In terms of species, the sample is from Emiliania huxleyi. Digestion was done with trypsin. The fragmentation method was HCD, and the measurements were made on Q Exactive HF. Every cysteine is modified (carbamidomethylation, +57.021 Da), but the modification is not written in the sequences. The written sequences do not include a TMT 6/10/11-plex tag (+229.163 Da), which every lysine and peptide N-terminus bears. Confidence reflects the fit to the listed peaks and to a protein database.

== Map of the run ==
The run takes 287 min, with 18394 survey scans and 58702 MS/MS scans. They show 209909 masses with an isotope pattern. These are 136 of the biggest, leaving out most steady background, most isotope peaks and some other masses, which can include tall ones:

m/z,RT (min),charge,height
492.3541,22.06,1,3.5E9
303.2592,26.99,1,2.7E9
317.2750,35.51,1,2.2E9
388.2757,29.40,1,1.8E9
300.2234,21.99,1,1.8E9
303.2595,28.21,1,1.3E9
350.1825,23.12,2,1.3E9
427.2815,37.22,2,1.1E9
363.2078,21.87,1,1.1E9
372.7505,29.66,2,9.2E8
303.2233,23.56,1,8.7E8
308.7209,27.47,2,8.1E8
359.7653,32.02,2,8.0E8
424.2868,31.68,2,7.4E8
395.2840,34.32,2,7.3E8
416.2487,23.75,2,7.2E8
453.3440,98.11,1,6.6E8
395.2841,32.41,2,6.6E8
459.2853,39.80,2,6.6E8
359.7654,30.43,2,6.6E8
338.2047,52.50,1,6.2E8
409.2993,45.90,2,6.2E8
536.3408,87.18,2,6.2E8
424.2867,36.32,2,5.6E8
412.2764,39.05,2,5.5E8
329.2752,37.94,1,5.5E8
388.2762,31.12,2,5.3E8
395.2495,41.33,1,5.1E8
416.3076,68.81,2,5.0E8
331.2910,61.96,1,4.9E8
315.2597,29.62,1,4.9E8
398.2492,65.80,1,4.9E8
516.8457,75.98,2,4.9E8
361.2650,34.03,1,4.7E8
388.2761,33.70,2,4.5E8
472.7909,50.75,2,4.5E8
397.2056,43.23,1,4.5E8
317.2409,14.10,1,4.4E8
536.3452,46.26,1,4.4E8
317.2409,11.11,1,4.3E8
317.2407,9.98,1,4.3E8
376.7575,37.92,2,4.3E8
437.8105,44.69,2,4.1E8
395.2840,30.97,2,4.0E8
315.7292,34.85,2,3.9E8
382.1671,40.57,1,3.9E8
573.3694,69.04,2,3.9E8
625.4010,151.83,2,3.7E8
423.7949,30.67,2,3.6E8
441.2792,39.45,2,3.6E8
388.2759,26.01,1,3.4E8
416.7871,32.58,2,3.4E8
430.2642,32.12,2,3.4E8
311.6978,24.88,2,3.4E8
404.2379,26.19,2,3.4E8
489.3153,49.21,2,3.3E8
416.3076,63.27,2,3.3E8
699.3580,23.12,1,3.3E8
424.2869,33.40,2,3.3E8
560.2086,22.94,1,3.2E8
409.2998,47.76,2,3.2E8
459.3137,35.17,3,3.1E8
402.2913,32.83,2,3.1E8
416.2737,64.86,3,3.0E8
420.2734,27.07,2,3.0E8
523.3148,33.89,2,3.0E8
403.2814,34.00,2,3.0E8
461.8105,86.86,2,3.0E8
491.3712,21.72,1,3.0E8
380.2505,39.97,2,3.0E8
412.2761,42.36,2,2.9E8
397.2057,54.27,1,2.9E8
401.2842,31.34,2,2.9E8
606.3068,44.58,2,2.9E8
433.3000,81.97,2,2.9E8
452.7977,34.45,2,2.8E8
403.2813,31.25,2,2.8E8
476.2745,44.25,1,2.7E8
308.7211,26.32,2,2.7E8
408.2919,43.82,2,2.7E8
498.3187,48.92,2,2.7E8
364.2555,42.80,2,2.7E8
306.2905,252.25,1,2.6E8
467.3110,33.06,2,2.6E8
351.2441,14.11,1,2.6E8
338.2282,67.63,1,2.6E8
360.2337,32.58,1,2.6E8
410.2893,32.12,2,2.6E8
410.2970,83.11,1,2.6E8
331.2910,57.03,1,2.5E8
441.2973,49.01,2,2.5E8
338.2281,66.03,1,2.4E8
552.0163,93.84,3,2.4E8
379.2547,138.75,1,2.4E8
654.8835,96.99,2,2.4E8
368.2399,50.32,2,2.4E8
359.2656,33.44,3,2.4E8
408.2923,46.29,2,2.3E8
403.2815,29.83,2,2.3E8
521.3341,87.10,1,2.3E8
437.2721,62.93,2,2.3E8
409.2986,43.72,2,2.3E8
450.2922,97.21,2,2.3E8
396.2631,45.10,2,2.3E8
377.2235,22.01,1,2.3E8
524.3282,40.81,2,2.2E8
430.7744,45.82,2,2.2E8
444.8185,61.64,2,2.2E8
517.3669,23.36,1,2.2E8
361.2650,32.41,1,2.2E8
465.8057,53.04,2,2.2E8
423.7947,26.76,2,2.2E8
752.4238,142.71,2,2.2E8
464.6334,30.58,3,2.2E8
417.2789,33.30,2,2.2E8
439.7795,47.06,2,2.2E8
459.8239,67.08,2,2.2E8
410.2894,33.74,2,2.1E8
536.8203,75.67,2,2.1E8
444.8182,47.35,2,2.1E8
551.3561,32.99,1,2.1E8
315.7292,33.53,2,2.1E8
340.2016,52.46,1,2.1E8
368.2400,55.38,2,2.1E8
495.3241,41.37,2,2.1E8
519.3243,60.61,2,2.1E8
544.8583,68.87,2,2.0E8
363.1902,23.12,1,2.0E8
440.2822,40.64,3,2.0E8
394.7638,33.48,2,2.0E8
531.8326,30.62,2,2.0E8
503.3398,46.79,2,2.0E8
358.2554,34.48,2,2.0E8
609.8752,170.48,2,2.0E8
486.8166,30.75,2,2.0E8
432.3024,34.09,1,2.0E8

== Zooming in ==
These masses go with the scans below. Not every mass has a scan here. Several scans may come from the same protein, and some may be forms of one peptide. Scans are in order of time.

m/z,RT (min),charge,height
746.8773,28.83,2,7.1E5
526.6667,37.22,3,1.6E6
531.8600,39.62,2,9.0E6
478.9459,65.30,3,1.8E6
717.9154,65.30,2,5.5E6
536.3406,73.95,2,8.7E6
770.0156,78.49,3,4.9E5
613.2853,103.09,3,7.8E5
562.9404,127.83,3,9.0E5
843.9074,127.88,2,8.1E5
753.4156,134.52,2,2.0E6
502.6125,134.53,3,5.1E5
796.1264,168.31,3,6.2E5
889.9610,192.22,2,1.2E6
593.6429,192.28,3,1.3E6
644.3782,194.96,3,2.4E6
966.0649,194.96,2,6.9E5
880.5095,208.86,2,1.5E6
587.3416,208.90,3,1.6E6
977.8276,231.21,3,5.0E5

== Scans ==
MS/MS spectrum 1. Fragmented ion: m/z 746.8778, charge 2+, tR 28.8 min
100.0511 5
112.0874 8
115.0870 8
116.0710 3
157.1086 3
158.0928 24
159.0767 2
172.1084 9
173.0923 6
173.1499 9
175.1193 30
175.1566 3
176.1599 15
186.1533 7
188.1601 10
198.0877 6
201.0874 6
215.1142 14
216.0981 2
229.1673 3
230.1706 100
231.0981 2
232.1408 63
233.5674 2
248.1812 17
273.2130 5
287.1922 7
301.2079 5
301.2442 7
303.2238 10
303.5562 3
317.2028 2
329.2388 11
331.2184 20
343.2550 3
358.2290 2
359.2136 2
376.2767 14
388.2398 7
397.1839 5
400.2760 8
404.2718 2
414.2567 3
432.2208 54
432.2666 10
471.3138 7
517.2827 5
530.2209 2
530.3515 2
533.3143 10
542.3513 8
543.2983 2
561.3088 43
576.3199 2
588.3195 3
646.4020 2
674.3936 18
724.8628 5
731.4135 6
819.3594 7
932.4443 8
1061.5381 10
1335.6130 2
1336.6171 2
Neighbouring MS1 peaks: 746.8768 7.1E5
Match: TTEIGNTDAEGR - 0.99
Protein: Cytosol aminopeptidase domain-containing protein (EMIHUDRAFT_247661, R1BQN8)
Fragment matches:
immonium R-NH3 112.0874
y1-H2O 157.1086
y1-NH3 158.0928
int AE-CO 173.0923
y1 175.1193
int NT-H2O 198.0877
int AE 201.0874
y2-NH3 215.1142
int NT 216.0981
cleaved tag 230.1706
int TE 231.0981
y2 232.1408
a1 303.2238
b1 331.2184
a2 404.2718
b2-H2O 414.2567
y4 432.2208
b2 432.2666
y5-NH3 530.2209
a3 533.3143
b3-H2O 543.2983
b3 561.3088
a4 646.4020
b4 674.3936
b5 731.4135
y8 819.3594
y9 932.4443
b8 1061.5381

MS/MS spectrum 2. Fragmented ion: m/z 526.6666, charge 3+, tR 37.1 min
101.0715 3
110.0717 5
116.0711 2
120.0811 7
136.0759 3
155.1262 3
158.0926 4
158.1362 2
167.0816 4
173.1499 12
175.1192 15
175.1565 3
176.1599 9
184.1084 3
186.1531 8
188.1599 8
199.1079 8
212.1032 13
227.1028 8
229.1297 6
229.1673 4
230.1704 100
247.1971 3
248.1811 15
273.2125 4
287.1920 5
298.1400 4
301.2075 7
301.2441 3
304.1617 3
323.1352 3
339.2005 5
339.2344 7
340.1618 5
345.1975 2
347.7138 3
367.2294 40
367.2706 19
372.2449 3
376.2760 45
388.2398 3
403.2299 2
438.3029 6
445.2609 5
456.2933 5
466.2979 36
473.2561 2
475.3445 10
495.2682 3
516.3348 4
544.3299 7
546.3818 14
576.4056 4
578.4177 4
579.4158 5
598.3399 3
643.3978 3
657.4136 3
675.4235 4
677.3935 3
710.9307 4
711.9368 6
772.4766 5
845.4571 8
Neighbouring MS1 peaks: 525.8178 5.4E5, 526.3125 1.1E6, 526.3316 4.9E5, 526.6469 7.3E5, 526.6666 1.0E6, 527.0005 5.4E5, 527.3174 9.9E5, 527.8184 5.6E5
Match: GTGVVSDKK - 0.99
Protein: Zeta-carotene desaturase, chloroplastic/chromoplastic (EHUX00137_LOCUS47350, A0A7S3X785)
Fragment matches:
cleaved tag 230.1704
b1 287.1920
y2^2 367.2706
y1 376.2760
b2 388.2398
b3 445.2609
a4 516.3348
b4 544.3299
b5 643.3978
b7 845.4571

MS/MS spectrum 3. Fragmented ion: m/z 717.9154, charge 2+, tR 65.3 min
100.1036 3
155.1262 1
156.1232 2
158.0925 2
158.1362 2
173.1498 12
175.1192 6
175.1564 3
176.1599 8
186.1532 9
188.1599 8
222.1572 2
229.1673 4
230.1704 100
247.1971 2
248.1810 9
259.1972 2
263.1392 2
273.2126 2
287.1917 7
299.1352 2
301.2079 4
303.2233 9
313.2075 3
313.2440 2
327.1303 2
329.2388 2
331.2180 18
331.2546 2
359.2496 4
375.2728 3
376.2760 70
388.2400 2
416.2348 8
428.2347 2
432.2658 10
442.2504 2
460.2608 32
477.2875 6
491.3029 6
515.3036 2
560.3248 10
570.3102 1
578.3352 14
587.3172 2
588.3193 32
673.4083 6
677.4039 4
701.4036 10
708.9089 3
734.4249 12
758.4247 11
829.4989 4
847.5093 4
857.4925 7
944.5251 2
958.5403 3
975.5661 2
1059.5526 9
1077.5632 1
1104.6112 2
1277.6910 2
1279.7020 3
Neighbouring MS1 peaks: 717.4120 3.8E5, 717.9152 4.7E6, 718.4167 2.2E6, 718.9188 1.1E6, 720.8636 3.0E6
Match: TEQLGVSDK - 0.99
Protein: Zeta-carotene desaturase, chloroplastic/chromoplastic (EHUX00137_LOCUS47350, A0A7S3X785)
Fragment matches:
cleaved tag 230.1704
a1 303.2233
b1 331.2180
y1-NH3 359.2496
y1 376.2760
a2 432.2658
b2-H2O 442.2504
b2 460.2608
y2 491.3029
a3 560.3248
b3-H2O 570.3102
y3 578.3352
b3 588.3193
a4 673.4083
y4 677.4039
b4 701.4036
precursor-H2O^2 708.9089
y5 734.4249
b5 758.4247
y6-H2O 829.4989
y6 847.5093
b6 857.4925
b7 944.5251
y7-NH3 958.5403
y7 975.5661
b8 1059.5526
y8 1104.6112

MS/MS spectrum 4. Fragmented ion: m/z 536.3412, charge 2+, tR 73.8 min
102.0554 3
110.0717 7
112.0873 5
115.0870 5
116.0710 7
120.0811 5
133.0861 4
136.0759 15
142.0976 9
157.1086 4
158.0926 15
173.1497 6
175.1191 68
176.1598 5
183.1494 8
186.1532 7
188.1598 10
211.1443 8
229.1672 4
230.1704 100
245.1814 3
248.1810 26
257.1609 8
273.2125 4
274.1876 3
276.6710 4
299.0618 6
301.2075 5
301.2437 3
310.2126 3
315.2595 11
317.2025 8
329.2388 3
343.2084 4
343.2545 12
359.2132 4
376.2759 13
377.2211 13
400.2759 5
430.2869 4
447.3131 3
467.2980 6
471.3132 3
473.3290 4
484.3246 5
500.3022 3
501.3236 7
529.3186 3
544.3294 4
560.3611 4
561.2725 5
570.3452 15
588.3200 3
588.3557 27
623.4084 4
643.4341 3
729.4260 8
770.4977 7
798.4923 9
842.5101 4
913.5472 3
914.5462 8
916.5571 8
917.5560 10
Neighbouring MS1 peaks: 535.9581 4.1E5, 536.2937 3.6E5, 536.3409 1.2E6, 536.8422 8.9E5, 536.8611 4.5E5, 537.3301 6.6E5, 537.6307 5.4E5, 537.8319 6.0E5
Match: LGTSPIVR - 0.85; else something unlisted - 0.15
Protein: Zeta-carotene desaturase, chloroplastic/chromoplastic (EHUX00137_LOCUS47350, A0A7S3X785)
Fragment matches:
immonium R-NH3 112.0873
y1-H2O 157.1086
y1-NH3 158.0926
y1 175.1191
cleaved tag 230.1704
y2-NH3 257.1609
y2 274.1876
int PIV 310.2126
a1 315.2595
b1 343.2545
b2 400.2759
y4-NH3 467.2980
a3 473.3290
y4 484.3246
b3 501.3236
a4 560.3611
b4-H2O 570.3452
b4 588.3557
y7 729.4260
a6 770.4977
b6 798.4923

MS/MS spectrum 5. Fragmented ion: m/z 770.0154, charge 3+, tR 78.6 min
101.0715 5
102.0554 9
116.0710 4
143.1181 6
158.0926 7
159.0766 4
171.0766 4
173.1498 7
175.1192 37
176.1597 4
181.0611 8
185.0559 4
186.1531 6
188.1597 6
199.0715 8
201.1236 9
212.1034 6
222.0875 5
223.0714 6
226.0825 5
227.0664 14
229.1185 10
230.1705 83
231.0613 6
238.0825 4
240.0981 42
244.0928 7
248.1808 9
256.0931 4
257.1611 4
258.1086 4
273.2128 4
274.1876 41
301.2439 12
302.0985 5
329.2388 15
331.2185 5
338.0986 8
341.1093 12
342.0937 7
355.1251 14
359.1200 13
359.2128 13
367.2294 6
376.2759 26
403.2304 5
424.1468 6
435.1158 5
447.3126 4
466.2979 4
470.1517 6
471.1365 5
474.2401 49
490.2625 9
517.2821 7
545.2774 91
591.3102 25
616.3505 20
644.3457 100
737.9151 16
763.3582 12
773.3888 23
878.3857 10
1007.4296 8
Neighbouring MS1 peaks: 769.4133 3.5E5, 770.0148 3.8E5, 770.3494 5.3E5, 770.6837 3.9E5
Match: EDAVEQDDAVEDGDTSEVR - 0.99
Protein: Zeta-carotene desaturase, chloroplastic/chromoplastic (EHUX00137_LOCUS47350, A0A7S3X785)
Fragment matches:
immonium Q 101.0715
immonium E 102.0554
y1-NH3 158.0926
y1 175.1192
int VE-CO 201.1236
int VE 229.1185
cleaved tag 230.1705
int DD 231.0613
int EQ-H2O 240.0981
int QD 244.0928
y2-NH3 257.1611
int EQ 258.1086
y2 274.1876
int DDA 302.0985
a1 331.2185
int QDD 359.1200
b1 359.2128
y3 403.2304
b2 474.2401
y4 490.2625
a3 517.2821
b3 545.2774
y5 591.3102
a4 616.3505
b4 644.3457
y7 763.3582
b5 773.3888
y8 878.3857
y9 1007.4296

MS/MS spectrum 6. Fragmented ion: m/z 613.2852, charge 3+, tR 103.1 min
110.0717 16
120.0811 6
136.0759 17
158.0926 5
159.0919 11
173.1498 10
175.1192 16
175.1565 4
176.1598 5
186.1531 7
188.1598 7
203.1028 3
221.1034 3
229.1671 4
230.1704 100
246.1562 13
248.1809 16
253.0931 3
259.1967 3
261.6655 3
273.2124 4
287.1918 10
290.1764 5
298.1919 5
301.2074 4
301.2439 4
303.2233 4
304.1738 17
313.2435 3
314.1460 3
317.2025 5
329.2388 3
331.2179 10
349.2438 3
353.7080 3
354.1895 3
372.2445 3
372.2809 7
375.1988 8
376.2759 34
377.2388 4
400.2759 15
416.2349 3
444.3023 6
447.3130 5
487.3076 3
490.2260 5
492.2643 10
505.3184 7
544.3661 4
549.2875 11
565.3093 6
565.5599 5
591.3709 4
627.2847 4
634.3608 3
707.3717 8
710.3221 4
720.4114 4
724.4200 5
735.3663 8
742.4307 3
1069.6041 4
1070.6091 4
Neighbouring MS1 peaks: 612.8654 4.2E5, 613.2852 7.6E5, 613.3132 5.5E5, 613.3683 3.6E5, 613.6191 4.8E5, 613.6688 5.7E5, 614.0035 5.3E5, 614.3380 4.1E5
Match: FDGWVTEM[+15.9949]HDEAR - 0.99
Protein: Zeta-carotene desaturase, chloroplastic/chromoplastic (EHUX00137_LOCUS47350, A0A7S3X785)
Fragment matches:
immonium H 110.0717
immonium F 120.0811
y1-NH3 158.0926
immonium W 159.0919
y1 175.1192
cleaved tag 230.1704
y2 246.1562
y5^2 314.1460
a1 349.2438
y3 375.1988
b1 377.2388
y4 490.2260
b2 492.2643
b3 549.2875
y5 627.2847
a4 707.3717
y6-CH4SO 710.3221
b4 735.3663

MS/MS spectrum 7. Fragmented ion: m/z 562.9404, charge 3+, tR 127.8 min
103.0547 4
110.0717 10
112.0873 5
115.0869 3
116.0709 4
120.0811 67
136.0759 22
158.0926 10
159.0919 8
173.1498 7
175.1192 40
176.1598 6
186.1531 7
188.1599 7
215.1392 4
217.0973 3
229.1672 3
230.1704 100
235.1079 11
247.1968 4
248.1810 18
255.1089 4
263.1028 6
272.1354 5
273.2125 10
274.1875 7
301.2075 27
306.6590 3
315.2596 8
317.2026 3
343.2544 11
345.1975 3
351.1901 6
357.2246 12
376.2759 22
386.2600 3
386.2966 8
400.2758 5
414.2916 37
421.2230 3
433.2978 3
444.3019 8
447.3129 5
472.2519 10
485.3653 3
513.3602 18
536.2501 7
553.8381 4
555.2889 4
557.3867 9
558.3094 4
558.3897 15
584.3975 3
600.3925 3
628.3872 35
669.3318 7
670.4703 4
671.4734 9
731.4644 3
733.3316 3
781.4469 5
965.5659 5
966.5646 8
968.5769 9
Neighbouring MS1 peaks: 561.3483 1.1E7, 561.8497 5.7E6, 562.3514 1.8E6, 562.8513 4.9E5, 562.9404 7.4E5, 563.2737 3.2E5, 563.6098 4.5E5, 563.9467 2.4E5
Match: ALVDFDGGM[+15.9949]DM[+15.9949]VR - 0.99
Protein: Zeta-carotene desaturase, chloroplastic/chromoplastic (EHUX00137_LOCUS47350, A0A7S3X785)
Fragment matches:
immonium R-NH3 112.0873
immonium F 120.0811
y1-NH3 158.0926
y1 175.1192
cleaved tag 230.1704
a1 273.2125
y2 274.1875
b1 301.2075
y3-CH4SO 357.2246
a2 386.2966
b2 414.2916
y3 421.2230
y4-CH4SO 472.2519
a3 485.3653
b3 513.3602
y4 536.2501
a4 600.3925
b4 628.3872
y7-CH4SO 733.3316

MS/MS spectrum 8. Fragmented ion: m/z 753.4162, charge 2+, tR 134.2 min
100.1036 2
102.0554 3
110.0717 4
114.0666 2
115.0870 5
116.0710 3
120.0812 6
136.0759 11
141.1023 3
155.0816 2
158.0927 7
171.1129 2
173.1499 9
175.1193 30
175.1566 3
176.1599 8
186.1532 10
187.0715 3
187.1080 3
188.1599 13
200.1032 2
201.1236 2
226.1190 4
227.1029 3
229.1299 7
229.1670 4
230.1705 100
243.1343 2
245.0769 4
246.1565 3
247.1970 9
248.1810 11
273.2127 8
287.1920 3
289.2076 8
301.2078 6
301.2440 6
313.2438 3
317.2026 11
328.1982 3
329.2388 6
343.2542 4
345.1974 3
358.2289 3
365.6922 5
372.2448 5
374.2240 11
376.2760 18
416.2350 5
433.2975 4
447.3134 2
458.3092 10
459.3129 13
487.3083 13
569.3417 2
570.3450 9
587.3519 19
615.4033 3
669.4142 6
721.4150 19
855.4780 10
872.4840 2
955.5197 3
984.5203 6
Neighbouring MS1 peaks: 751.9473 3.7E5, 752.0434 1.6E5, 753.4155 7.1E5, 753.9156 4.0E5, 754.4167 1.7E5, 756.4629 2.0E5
Match: SGLM[+15.9949]VADEIVAR - 0.99
Protein: Zeta-carotene desaturase, chloroplastic/chromoplastic (EHUX00137_LOCUS47350, A0A7S3X785)
Fragment matches:
immonium E 102.0554
y1-NH3 158.0927
y1 175.1193
y2-NH3 229.1299
cleaved tag 230.1705
y2 246.1565
a1 289.2076
b1 317.2026
y3-NH3 328.1982
b2 374.2240
y4 458.3092
a3 459.3129
b3 487.3083
y5-H2O 569.3417
b4-CH4SO 570.3450
y5 587.3519
b5-CH4SO 669.4142
precursor-CH4SO^2 721.4150
b7-CH4SO 855.4780
y8 872.4840
y9-CH4SO 955.5197
b8-CH4SO 984.5203

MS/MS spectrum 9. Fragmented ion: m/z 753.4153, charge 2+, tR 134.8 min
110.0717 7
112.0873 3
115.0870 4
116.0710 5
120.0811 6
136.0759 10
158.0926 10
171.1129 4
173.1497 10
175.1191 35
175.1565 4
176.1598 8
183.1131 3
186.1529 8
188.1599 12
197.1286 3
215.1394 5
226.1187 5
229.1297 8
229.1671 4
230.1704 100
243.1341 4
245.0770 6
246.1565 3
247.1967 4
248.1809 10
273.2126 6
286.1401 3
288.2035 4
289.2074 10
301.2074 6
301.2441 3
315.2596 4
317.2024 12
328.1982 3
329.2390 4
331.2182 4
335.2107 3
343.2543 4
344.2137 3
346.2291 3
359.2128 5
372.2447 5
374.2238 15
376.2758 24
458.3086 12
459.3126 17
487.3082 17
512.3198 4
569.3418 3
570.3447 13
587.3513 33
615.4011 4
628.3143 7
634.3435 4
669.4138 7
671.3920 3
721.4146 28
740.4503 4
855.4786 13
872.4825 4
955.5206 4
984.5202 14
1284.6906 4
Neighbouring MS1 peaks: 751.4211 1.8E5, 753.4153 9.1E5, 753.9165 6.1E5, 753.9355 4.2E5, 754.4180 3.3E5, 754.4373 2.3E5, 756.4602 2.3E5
The same precursor as scan 8. Recurring here: that scan's b1, b2, b3, y1, y2, y4, y5 and y8.
Match: SGLM[+15.9949]VADEIVAR - 0.99
Protein: Zeta-carotene desaturase, chloroplastic/chromoplastic (EHUX00137_LOCUS47350, A0A7S3X785)
Fragment matches:
immonium R-NH3 112.0873
y1-NH3 158.0926
y1 175.1191
y2-NH3 229.1297
cleaved tag 230.1704
y2 246.1565
int VAD 286.1401
a1 289.2074
b1 317.2024
y3-NH3 328.1982
a2 346.2291
b2 374.2238
y4 458.3086
a3 459.3126
b3 487.3082
y5-H2O 569.3418
b4-CH4SO 570.3447
y5 587.3513
b4 634.3435
b5-CH4SO 669.4138
precursor-CH4SO^2 721.4146
b6-CH4SO 740.4503
b7-CH4SO 855.4786
y8 872.4825
y9-CH4SO 955.5206
b8-CH4SO 984.5202

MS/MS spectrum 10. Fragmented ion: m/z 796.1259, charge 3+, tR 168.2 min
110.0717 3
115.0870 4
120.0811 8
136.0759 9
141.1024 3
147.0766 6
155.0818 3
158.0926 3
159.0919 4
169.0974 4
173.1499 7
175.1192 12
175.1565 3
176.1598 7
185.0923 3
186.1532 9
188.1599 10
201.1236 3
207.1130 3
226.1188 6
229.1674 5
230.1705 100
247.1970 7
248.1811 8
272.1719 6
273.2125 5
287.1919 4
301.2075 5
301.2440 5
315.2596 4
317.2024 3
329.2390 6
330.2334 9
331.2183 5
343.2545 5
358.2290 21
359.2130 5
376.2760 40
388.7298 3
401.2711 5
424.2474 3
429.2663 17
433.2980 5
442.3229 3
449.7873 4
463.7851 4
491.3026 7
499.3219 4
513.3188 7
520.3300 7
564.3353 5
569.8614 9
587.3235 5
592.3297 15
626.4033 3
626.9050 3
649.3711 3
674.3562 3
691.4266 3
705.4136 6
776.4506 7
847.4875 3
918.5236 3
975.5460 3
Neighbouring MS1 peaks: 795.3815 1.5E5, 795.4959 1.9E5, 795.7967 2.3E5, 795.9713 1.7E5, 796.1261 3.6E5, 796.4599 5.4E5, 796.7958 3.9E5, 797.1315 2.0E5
Match: QAYLAAAGLSTFKDDK - 0.99
Protein: Cytosol aminopeptidase domain-containing protein (EMIHUDRAFT_247661, R1BQN8)
Fragment matches:
immonium F 120.0811
immonium Y 136.0759
cleaved tag 230.1705
a1 330.2334
b1 358.2290
y1 376.2760
a2 401.2711
b2 429.2663
y2 491.3026
a3 564.3353
b3 592.3297
b4 705.4136
b5 776.4506
b6 847.4875
b7 918.5236
b8 975.5460

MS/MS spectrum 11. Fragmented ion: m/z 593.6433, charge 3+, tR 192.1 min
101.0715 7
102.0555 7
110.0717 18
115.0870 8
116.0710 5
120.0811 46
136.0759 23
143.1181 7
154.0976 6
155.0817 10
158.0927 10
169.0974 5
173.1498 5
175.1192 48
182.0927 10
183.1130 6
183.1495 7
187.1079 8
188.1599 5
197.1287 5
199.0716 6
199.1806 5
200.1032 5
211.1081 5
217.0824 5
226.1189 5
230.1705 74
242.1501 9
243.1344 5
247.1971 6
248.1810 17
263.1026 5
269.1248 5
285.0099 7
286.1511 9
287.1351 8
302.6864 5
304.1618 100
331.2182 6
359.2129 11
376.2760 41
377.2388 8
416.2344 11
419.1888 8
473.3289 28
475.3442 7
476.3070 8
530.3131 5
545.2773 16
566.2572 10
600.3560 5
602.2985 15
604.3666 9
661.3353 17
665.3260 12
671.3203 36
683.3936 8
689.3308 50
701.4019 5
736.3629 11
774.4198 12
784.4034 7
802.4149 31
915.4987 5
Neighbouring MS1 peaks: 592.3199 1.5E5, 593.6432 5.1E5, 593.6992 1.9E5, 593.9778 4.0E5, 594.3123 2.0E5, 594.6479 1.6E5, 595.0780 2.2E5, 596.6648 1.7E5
Match: EGEGSLIQAVFDER - 0.99
Protein: Zeta-carotene desaturase, chloroplastic/chromoplastic (EHUX00137_LOCUS47350, A0A7S3X785)
Fragment matches:
immonium Q 101.0715
immonium E 102.0555
immonium F 120.0811
y1-NH3 158.0927
y1 175.1192
int QA 200.1032
cleaved tag 230.1705
int IQ 242.1501
int FD 263.1026
y2-H2O 286.1511
y2-NH3 287.1351
y2 304.1618
a1 331.2182
b1 359.2129
b2 416.2344
y3 419.1888
b3 545.2773
y4 566.2572
b4 602.2985
a5 661.3353
y5 665.3260
b5-H2O 671.3203
b5 689.3308
y6 736.3629
a6 774.4198
b6-H2O 784.4034
b6 802.4149
b7 915.4987

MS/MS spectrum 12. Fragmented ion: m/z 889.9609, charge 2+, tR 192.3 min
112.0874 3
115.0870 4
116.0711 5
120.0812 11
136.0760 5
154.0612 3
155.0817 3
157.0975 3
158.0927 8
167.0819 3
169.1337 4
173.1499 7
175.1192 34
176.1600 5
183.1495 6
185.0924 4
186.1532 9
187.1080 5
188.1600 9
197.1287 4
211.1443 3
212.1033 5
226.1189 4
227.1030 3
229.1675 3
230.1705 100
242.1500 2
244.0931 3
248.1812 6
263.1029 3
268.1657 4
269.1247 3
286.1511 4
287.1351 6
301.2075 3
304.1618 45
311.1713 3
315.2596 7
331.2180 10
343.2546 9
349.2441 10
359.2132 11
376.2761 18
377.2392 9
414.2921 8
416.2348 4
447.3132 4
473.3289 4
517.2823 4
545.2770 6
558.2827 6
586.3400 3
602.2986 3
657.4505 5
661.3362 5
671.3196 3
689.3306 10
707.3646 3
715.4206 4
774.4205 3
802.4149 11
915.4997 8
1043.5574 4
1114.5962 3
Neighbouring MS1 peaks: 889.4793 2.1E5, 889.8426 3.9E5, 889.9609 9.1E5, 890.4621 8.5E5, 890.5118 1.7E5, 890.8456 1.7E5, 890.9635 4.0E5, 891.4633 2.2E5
The same neutral mass as scan 11, at another charge and at about the same time. The peaks in common include that scan's b2, b3, b4, b5, b6, b7, y1 and y2.
Match: EGEGSLIQAVFDER - 0.99
Protein: Zeta-carotene desaturase, chloroplastic/chromoplastic (EHUX00137_LOCUS47350, A0A7S3X785)
Fragment matches:
immonium R-NH3 112.0874
immonium F 120.0812
y1-NH3 158.0927
y1 175.1192
cleaved tag 230.1705
int GEG 244.0931
y2-H2O 286.1511
y2-NH3 287.1351
y2 304.1618
a1 331.2180
b1 359.2132
b2 416.2348
a3 517.2823
b3 545.2770
b4 602.2986
a5 661.3362
b5-H2O 671.3196
b5 689.3306
a6 774.4205
b6 802.4149
b7 915.4997
b8 1043.5574
b9 1114.5962

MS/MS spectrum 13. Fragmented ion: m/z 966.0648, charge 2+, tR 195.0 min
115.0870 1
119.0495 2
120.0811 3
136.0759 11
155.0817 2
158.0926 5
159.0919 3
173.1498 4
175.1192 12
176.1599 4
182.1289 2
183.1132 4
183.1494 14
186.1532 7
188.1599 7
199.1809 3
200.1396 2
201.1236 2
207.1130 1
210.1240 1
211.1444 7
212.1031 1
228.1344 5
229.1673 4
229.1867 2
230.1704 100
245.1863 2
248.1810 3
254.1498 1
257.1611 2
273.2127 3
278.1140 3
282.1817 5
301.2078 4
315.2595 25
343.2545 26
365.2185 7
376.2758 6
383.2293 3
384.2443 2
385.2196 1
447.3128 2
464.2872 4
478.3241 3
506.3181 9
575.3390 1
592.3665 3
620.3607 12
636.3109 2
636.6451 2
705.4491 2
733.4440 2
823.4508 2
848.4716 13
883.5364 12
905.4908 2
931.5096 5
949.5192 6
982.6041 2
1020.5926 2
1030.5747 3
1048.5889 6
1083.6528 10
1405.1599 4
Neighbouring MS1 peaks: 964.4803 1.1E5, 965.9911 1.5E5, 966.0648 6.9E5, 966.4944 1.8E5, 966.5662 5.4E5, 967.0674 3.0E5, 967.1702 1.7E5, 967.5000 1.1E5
Match: IYNLDTVPIATVQVR - 0.99
Protein: Zeta-carotene desaturase, chloroplastic/chromoplastic (EHUX00137_LOCUS47350, A0A7S3X785)
Fragment matches:
immonium Y 136.0759
y1-NH3 158.0926
y1 175.1192
int TV-H2O 183.1132
int PI-CO 183.1494
int NL-CO 200.1396
int TV 201.1236
int PI 211.1444
int NL 228.1344
cleaved tag 230.1704
y2-NH3 257.1611
int YN 278.1140
int PIA 282.1817
a1 315.2595
b1 343.2545
int PIAT 383.2293
y3-NH3 385.2196
a2 478.3241
b2 506.3181
a3 592.3665
b3 620.3607
a4 705.4491
b4 733.4440
b5 848.4716
y8 883.5364
b6-H2O 931.5096
b6 949.5192
y9 982.6041
a7 1020.5926
b7-H2O 1030.5747
b7 1048.5889
y10 1083.6528

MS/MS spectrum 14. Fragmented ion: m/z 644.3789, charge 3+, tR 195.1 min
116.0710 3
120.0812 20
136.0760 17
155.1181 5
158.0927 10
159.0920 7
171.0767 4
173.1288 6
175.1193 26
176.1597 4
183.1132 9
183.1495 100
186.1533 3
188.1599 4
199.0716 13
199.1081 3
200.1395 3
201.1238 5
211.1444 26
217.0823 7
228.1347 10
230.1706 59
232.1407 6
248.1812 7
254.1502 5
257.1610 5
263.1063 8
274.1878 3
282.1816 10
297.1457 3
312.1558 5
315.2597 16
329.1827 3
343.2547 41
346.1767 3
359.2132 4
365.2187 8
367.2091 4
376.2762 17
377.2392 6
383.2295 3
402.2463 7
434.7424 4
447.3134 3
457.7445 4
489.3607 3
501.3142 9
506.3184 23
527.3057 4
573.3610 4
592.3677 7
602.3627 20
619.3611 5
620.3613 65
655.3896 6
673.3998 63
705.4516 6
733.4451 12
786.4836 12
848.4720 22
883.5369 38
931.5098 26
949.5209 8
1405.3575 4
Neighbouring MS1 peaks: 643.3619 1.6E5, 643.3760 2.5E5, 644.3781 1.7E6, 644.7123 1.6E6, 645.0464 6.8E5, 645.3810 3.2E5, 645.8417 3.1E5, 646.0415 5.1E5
Same neutral mass as scan 13, in a different charge state and at about the same time. Recurring here: that scan's b1, b2, b3, b4, b5, b6, y1 and y8.
Match: IYNLDTVPIATVQVR - 0.99
Protein: Zeta-carotene desaturase, chloroplastic/chromoplastic (EHUX00137_LOCUS47350, A0A7S3X785)
Fragment matches:
immonium Y 136.0760
y1-NH3 158.0927
int TV-CO 173.1288
y1 175.1193
int TV-H2O 183.1132
int PI-CO 183.1495
int DT-H2O 199.0716
int NL-CO 200.1395
int TV 201.1238
int PI 211.1444
int DT 217.0823
int NL 228.1347
cleaved tag 230.1706
y2-NH3 257.1610
y2 274.1878
int PIA 282.1816
a1 315.2597
int TVQ 329.1827
b1 343.2547
int PIAT 383.2295
y3 402.2463
y4 501.3142
b2 506.3184
a3 592.3677
y5 602.3627
b3 620.3613
y6-H2O 655.3896
y6 673.3998
a4 705.4516
b4 733.4451
y7 786.4836
b5 848.4720
y8 883.5369
b6-H2O 931.5098
b6 949.5209

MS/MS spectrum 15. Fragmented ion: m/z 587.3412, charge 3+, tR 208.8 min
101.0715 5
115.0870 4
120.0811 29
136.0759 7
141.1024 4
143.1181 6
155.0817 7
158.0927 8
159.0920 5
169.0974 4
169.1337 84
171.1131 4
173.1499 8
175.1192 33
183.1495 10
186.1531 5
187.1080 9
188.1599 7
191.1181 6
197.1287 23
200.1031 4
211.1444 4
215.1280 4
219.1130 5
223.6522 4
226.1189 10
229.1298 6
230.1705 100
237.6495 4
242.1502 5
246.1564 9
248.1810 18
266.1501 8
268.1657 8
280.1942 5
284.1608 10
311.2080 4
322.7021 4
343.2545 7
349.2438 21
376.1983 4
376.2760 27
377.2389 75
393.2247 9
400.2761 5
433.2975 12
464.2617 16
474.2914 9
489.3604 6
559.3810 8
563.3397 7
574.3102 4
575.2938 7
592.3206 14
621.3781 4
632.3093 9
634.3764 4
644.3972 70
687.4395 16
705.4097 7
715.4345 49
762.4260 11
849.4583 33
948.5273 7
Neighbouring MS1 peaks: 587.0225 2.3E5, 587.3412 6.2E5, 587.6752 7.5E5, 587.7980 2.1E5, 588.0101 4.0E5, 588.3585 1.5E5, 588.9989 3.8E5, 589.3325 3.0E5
Match: FPIGAPVSGLQAFAR - 0.99
Protein: Zeta-carotene desaturase, chloroplastic/chromoplastic (EHUX00137_LOCUS47350, A0A7S3X785)
Fragment matches:
immonium Q 101.0715
immonium F 120.0811
int AP-CO 141.1024
int IG-CO 143.1181
y1-NH3 158.0927
int AP 169.0974
int PV-CO 169.1337
int IG 171.1131
y1 175.1192
int PI-CO 183.1495
int VS 187.1080
int AF-CO 191.1181
int PV 197.1287
int QA 200.1031
int PI 211.1444
int AF 219.1130
int GAP 226.1189
y2-NH3 229.1298
cleaved tag 230.1705
int LQ 242.1502
y2 246.1564
int PVS-H2O 266.1501
int PIG 268.1657
int PVS 284.1608
a1 349.2438
y3-NH3 376.1983
b1 377.2389
y3 393.2247
y4 464.2617
b2 474.2914
a3 559.3810
y5-NH3 575.2938
y5 592.3206
b4 644.3972
a5 687.4395
y6 705.4097
b5 715.4345
y7 762.4260
y8 849.4583
y9 948.5273

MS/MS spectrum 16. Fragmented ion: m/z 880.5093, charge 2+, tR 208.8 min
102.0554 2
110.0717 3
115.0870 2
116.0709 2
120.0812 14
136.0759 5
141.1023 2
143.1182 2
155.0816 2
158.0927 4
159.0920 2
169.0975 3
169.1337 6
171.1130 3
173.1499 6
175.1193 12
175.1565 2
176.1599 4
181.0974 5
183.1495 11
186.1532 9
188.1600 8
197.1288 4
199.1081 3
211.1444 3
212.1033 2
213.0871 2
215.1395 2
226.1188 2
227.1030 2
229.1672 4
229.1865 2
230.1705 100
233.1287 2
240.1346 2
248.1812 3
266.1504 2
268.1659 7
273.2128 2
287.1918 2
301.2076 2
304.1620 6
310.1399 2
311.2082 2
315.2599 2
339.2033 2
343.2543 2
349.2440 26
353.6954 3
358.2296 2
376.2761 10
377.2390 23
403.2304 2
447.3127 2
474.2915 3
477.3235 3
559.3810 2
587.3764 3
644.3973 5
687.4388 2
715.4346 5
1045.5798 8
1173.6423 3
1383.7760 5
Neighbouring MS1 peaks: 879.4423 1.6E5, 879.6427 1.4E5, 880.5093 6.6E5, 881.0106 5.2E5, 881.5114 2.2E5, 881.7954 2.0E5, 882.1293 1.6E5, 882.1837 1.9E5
Same neutral mass as scan 15, in a different charge state and at about the same time. Recurring here: scan 15's b1, b2, b4, b5 and y1.
Match: FPIGAPVSGLQAFAR - 0.90
Protein: Zeta-carotene desaturase, chloroplastic/chromoplastic (EHUX00137_LOCUS47350, A0A7S3X785)
Fragment matches:
immonium F 120.0812
y1-NH3 158.0927
y1 175.1193
int GAP 226.1188
cleaved tag 230.1705
int PIG 268.1659
int PIGA 339.2033
a1 349.2440
b1 377.2390
b2 474.2915
a3 559.3810
b3 587.3764
b4 644.3973
a5 687.4388
b5 715.4346
y10 1045.5798
y12 1173.6423
y14 1383.7760

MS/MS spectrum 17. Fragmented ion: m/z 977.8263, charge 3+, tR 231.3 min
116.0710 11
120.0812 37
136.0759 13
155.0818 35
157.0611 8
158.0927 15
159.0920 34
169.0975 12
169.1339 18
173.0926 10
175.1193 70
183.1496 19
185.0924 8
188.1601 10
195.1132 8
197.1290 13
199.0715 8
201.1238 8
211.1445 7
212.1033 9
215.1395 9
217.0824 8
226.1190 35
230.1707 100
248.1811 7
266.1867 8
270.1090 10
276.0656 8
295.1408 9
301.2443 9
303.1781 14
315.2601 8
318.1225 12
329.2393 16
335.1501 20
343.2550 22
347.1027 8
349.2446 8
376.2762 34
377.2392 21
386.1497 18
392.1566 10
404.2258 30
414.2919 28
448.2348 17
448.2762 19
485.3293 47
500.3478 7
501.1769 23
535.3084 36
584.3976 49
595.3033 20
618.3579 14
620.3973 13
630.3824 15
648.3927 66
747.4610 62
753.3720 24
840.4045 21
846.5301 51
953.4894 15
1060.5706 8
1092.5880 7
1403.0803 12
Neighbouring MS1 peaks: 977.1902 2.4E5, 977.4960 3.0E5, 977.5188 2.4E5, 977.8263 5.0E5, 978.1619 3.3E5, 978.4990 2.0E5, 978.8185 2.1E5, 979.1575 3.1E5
Match: FASLVVPGACDATDTATALSGTFLCR picked at isotope +1 - 0.99
Protein: Cytosol aminopeptidase domain-containing protein (EMIHUDRAFT_247661, R1BQN8)
Fragment matches:
immonium F 120.0812
y1-NH3 158.0927
y1 175.1193
int PGA 226.1190
cleaved tag 230.1707
y2-NH3 318.1225
y2 335.1501
int ACD 347.1027
a1 349.2446
b1 377.2392
int PGAC 386.1497
y3 448.2348
b2 448.2762
int PGACD 501.1769
b3 535.3084
y4 595.3033
a4 620.3973
b4-H2O 630.3824
b4 648.3927
b5 747.4610
y6 753.3720
y7 840.4045
b6 846.5301
y8 953.4894

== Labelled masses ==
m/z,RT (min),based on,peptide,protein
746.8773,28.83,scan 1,TTEIGNTDAEGR,Cytosol aminopeptidase domain-containing protein (R1BQN8)
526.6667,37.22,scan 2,GTGVVSDKK,"Zeta-carotene desaturase, chloroplastic/chromoplastic (A0A7S3X785)"
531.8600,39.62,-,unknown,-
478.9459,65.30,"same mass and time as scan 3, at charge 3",TEQLGVSDK,"Zeta-carotene desaturase, chloroplastic/chromoplastic (A0A7S3X785)"
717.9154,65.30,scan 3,TEQLGVSDK,"Zeta-carotene desaturase, chloroplastic/chromoplastic (A0A7S3X785)"
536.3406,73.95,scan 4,LGTSPIVR,"Zeta-carotene desaturase, chloroplastic/chromoplastic (A0A7S3X785)"
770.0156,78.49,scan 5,EDAVEQDDAVEDGDTSEVR,"Zeta-carotene desaturase, chloroplastic/chromoplastic (A0A7S3X785)"
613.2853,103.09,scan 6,FDGWVTEM[+15.9949]HDEAR,"Zeta-carotene desaturase, chloroplastic/chromoplastic (A0A7S3X785)"
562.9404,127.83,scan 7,ALVDFDGGM[+15.9949]DM[+15.9949]VR,"Zeta-carotene desaturase, chloroplastic/chromoplastic (A0A7S3X785)"
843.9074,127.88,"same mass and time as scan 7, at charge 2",ALVDFDGGM[+15.9949]DM[+15.9949]VR,"Zeta-carotene desaturase, chloroplastic/chromoplastic (A0A7S3X785)"
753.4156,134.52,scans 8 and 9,SGLM[+15.9949]VADEIVAR,"Zeta-carotene desaturase, chloroplastic/chromoplastic (A0A7S3X785)"
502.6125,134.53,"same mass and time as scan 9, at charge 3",SGLM[+15.9949]VADEIVAR,"Zeta-carotene desaturase, chloroplastic/chromoplastic (A0A7S3X785)"
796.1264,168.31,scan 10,QAYLAAAGLSTFKDDK,Cytosol aminopeptidase domain-containing protein (R1BQN8)
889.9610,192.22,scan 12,EGEGSLIQAVFDER,"Zeta-carotene desaturase, chloroplastic/chromoplastic (A0A7S3X785)"
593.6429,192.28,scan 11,EGEGSLIQAVFDER,"Zeta-carotene desaturase, chloroplastic/chromoplastic (A0A7S3X785)"
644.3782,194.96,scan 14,IYNLDTVPIATVQVR,"Zeta-carotene desaturase, chloroplastic/chromoplastic (A0A7S3X785)"
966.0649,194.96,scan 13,IYNLDTVPIATVQVR,"Zeta-carotene desaturase, chloroplastic/chromoplastic (A0A7S3X785)"
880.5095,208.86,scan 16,FPIGAPVSGLQAFAR,"Zeta-carotene desaturase, chloroplastic/chromoplastic (A0A7S3X785)"
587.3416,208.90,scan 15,FPIGAPVSGLQAFAR,"Zeta-carotene desaturase, chloroplastic/chromoplastic (A0A7S3X785)"
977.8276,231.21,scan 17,FASLVVPGACDATDTATALSGTFLCR picked at isotope +1,Cytosol aminopeptidase domain-containing protein (R1BQN8)

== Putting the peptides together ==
- Scans 1, 10 and 17: 3 peptides of Cytosol aminopeptidase domain-containing protein (EMIHUDRAFT_247661, R1BQN8). These scans cover residues 61-76, 152-177 and 330-341 of its 534 residues.
- Scans 2, 3, 4, 5, 6, 7, 8, 9, 11, 12, 13, 14, 15 and 16: 10 peptides of Zeta-carotene desaturase, chloroplastic/chromoplastic (EHUX00137_LOCUS47350, A0A7S3X785). These scans cover residues 76-84, 184-207, 214-234, 361-379, 410-437, 481-494 and 577-588 of its 607 residues.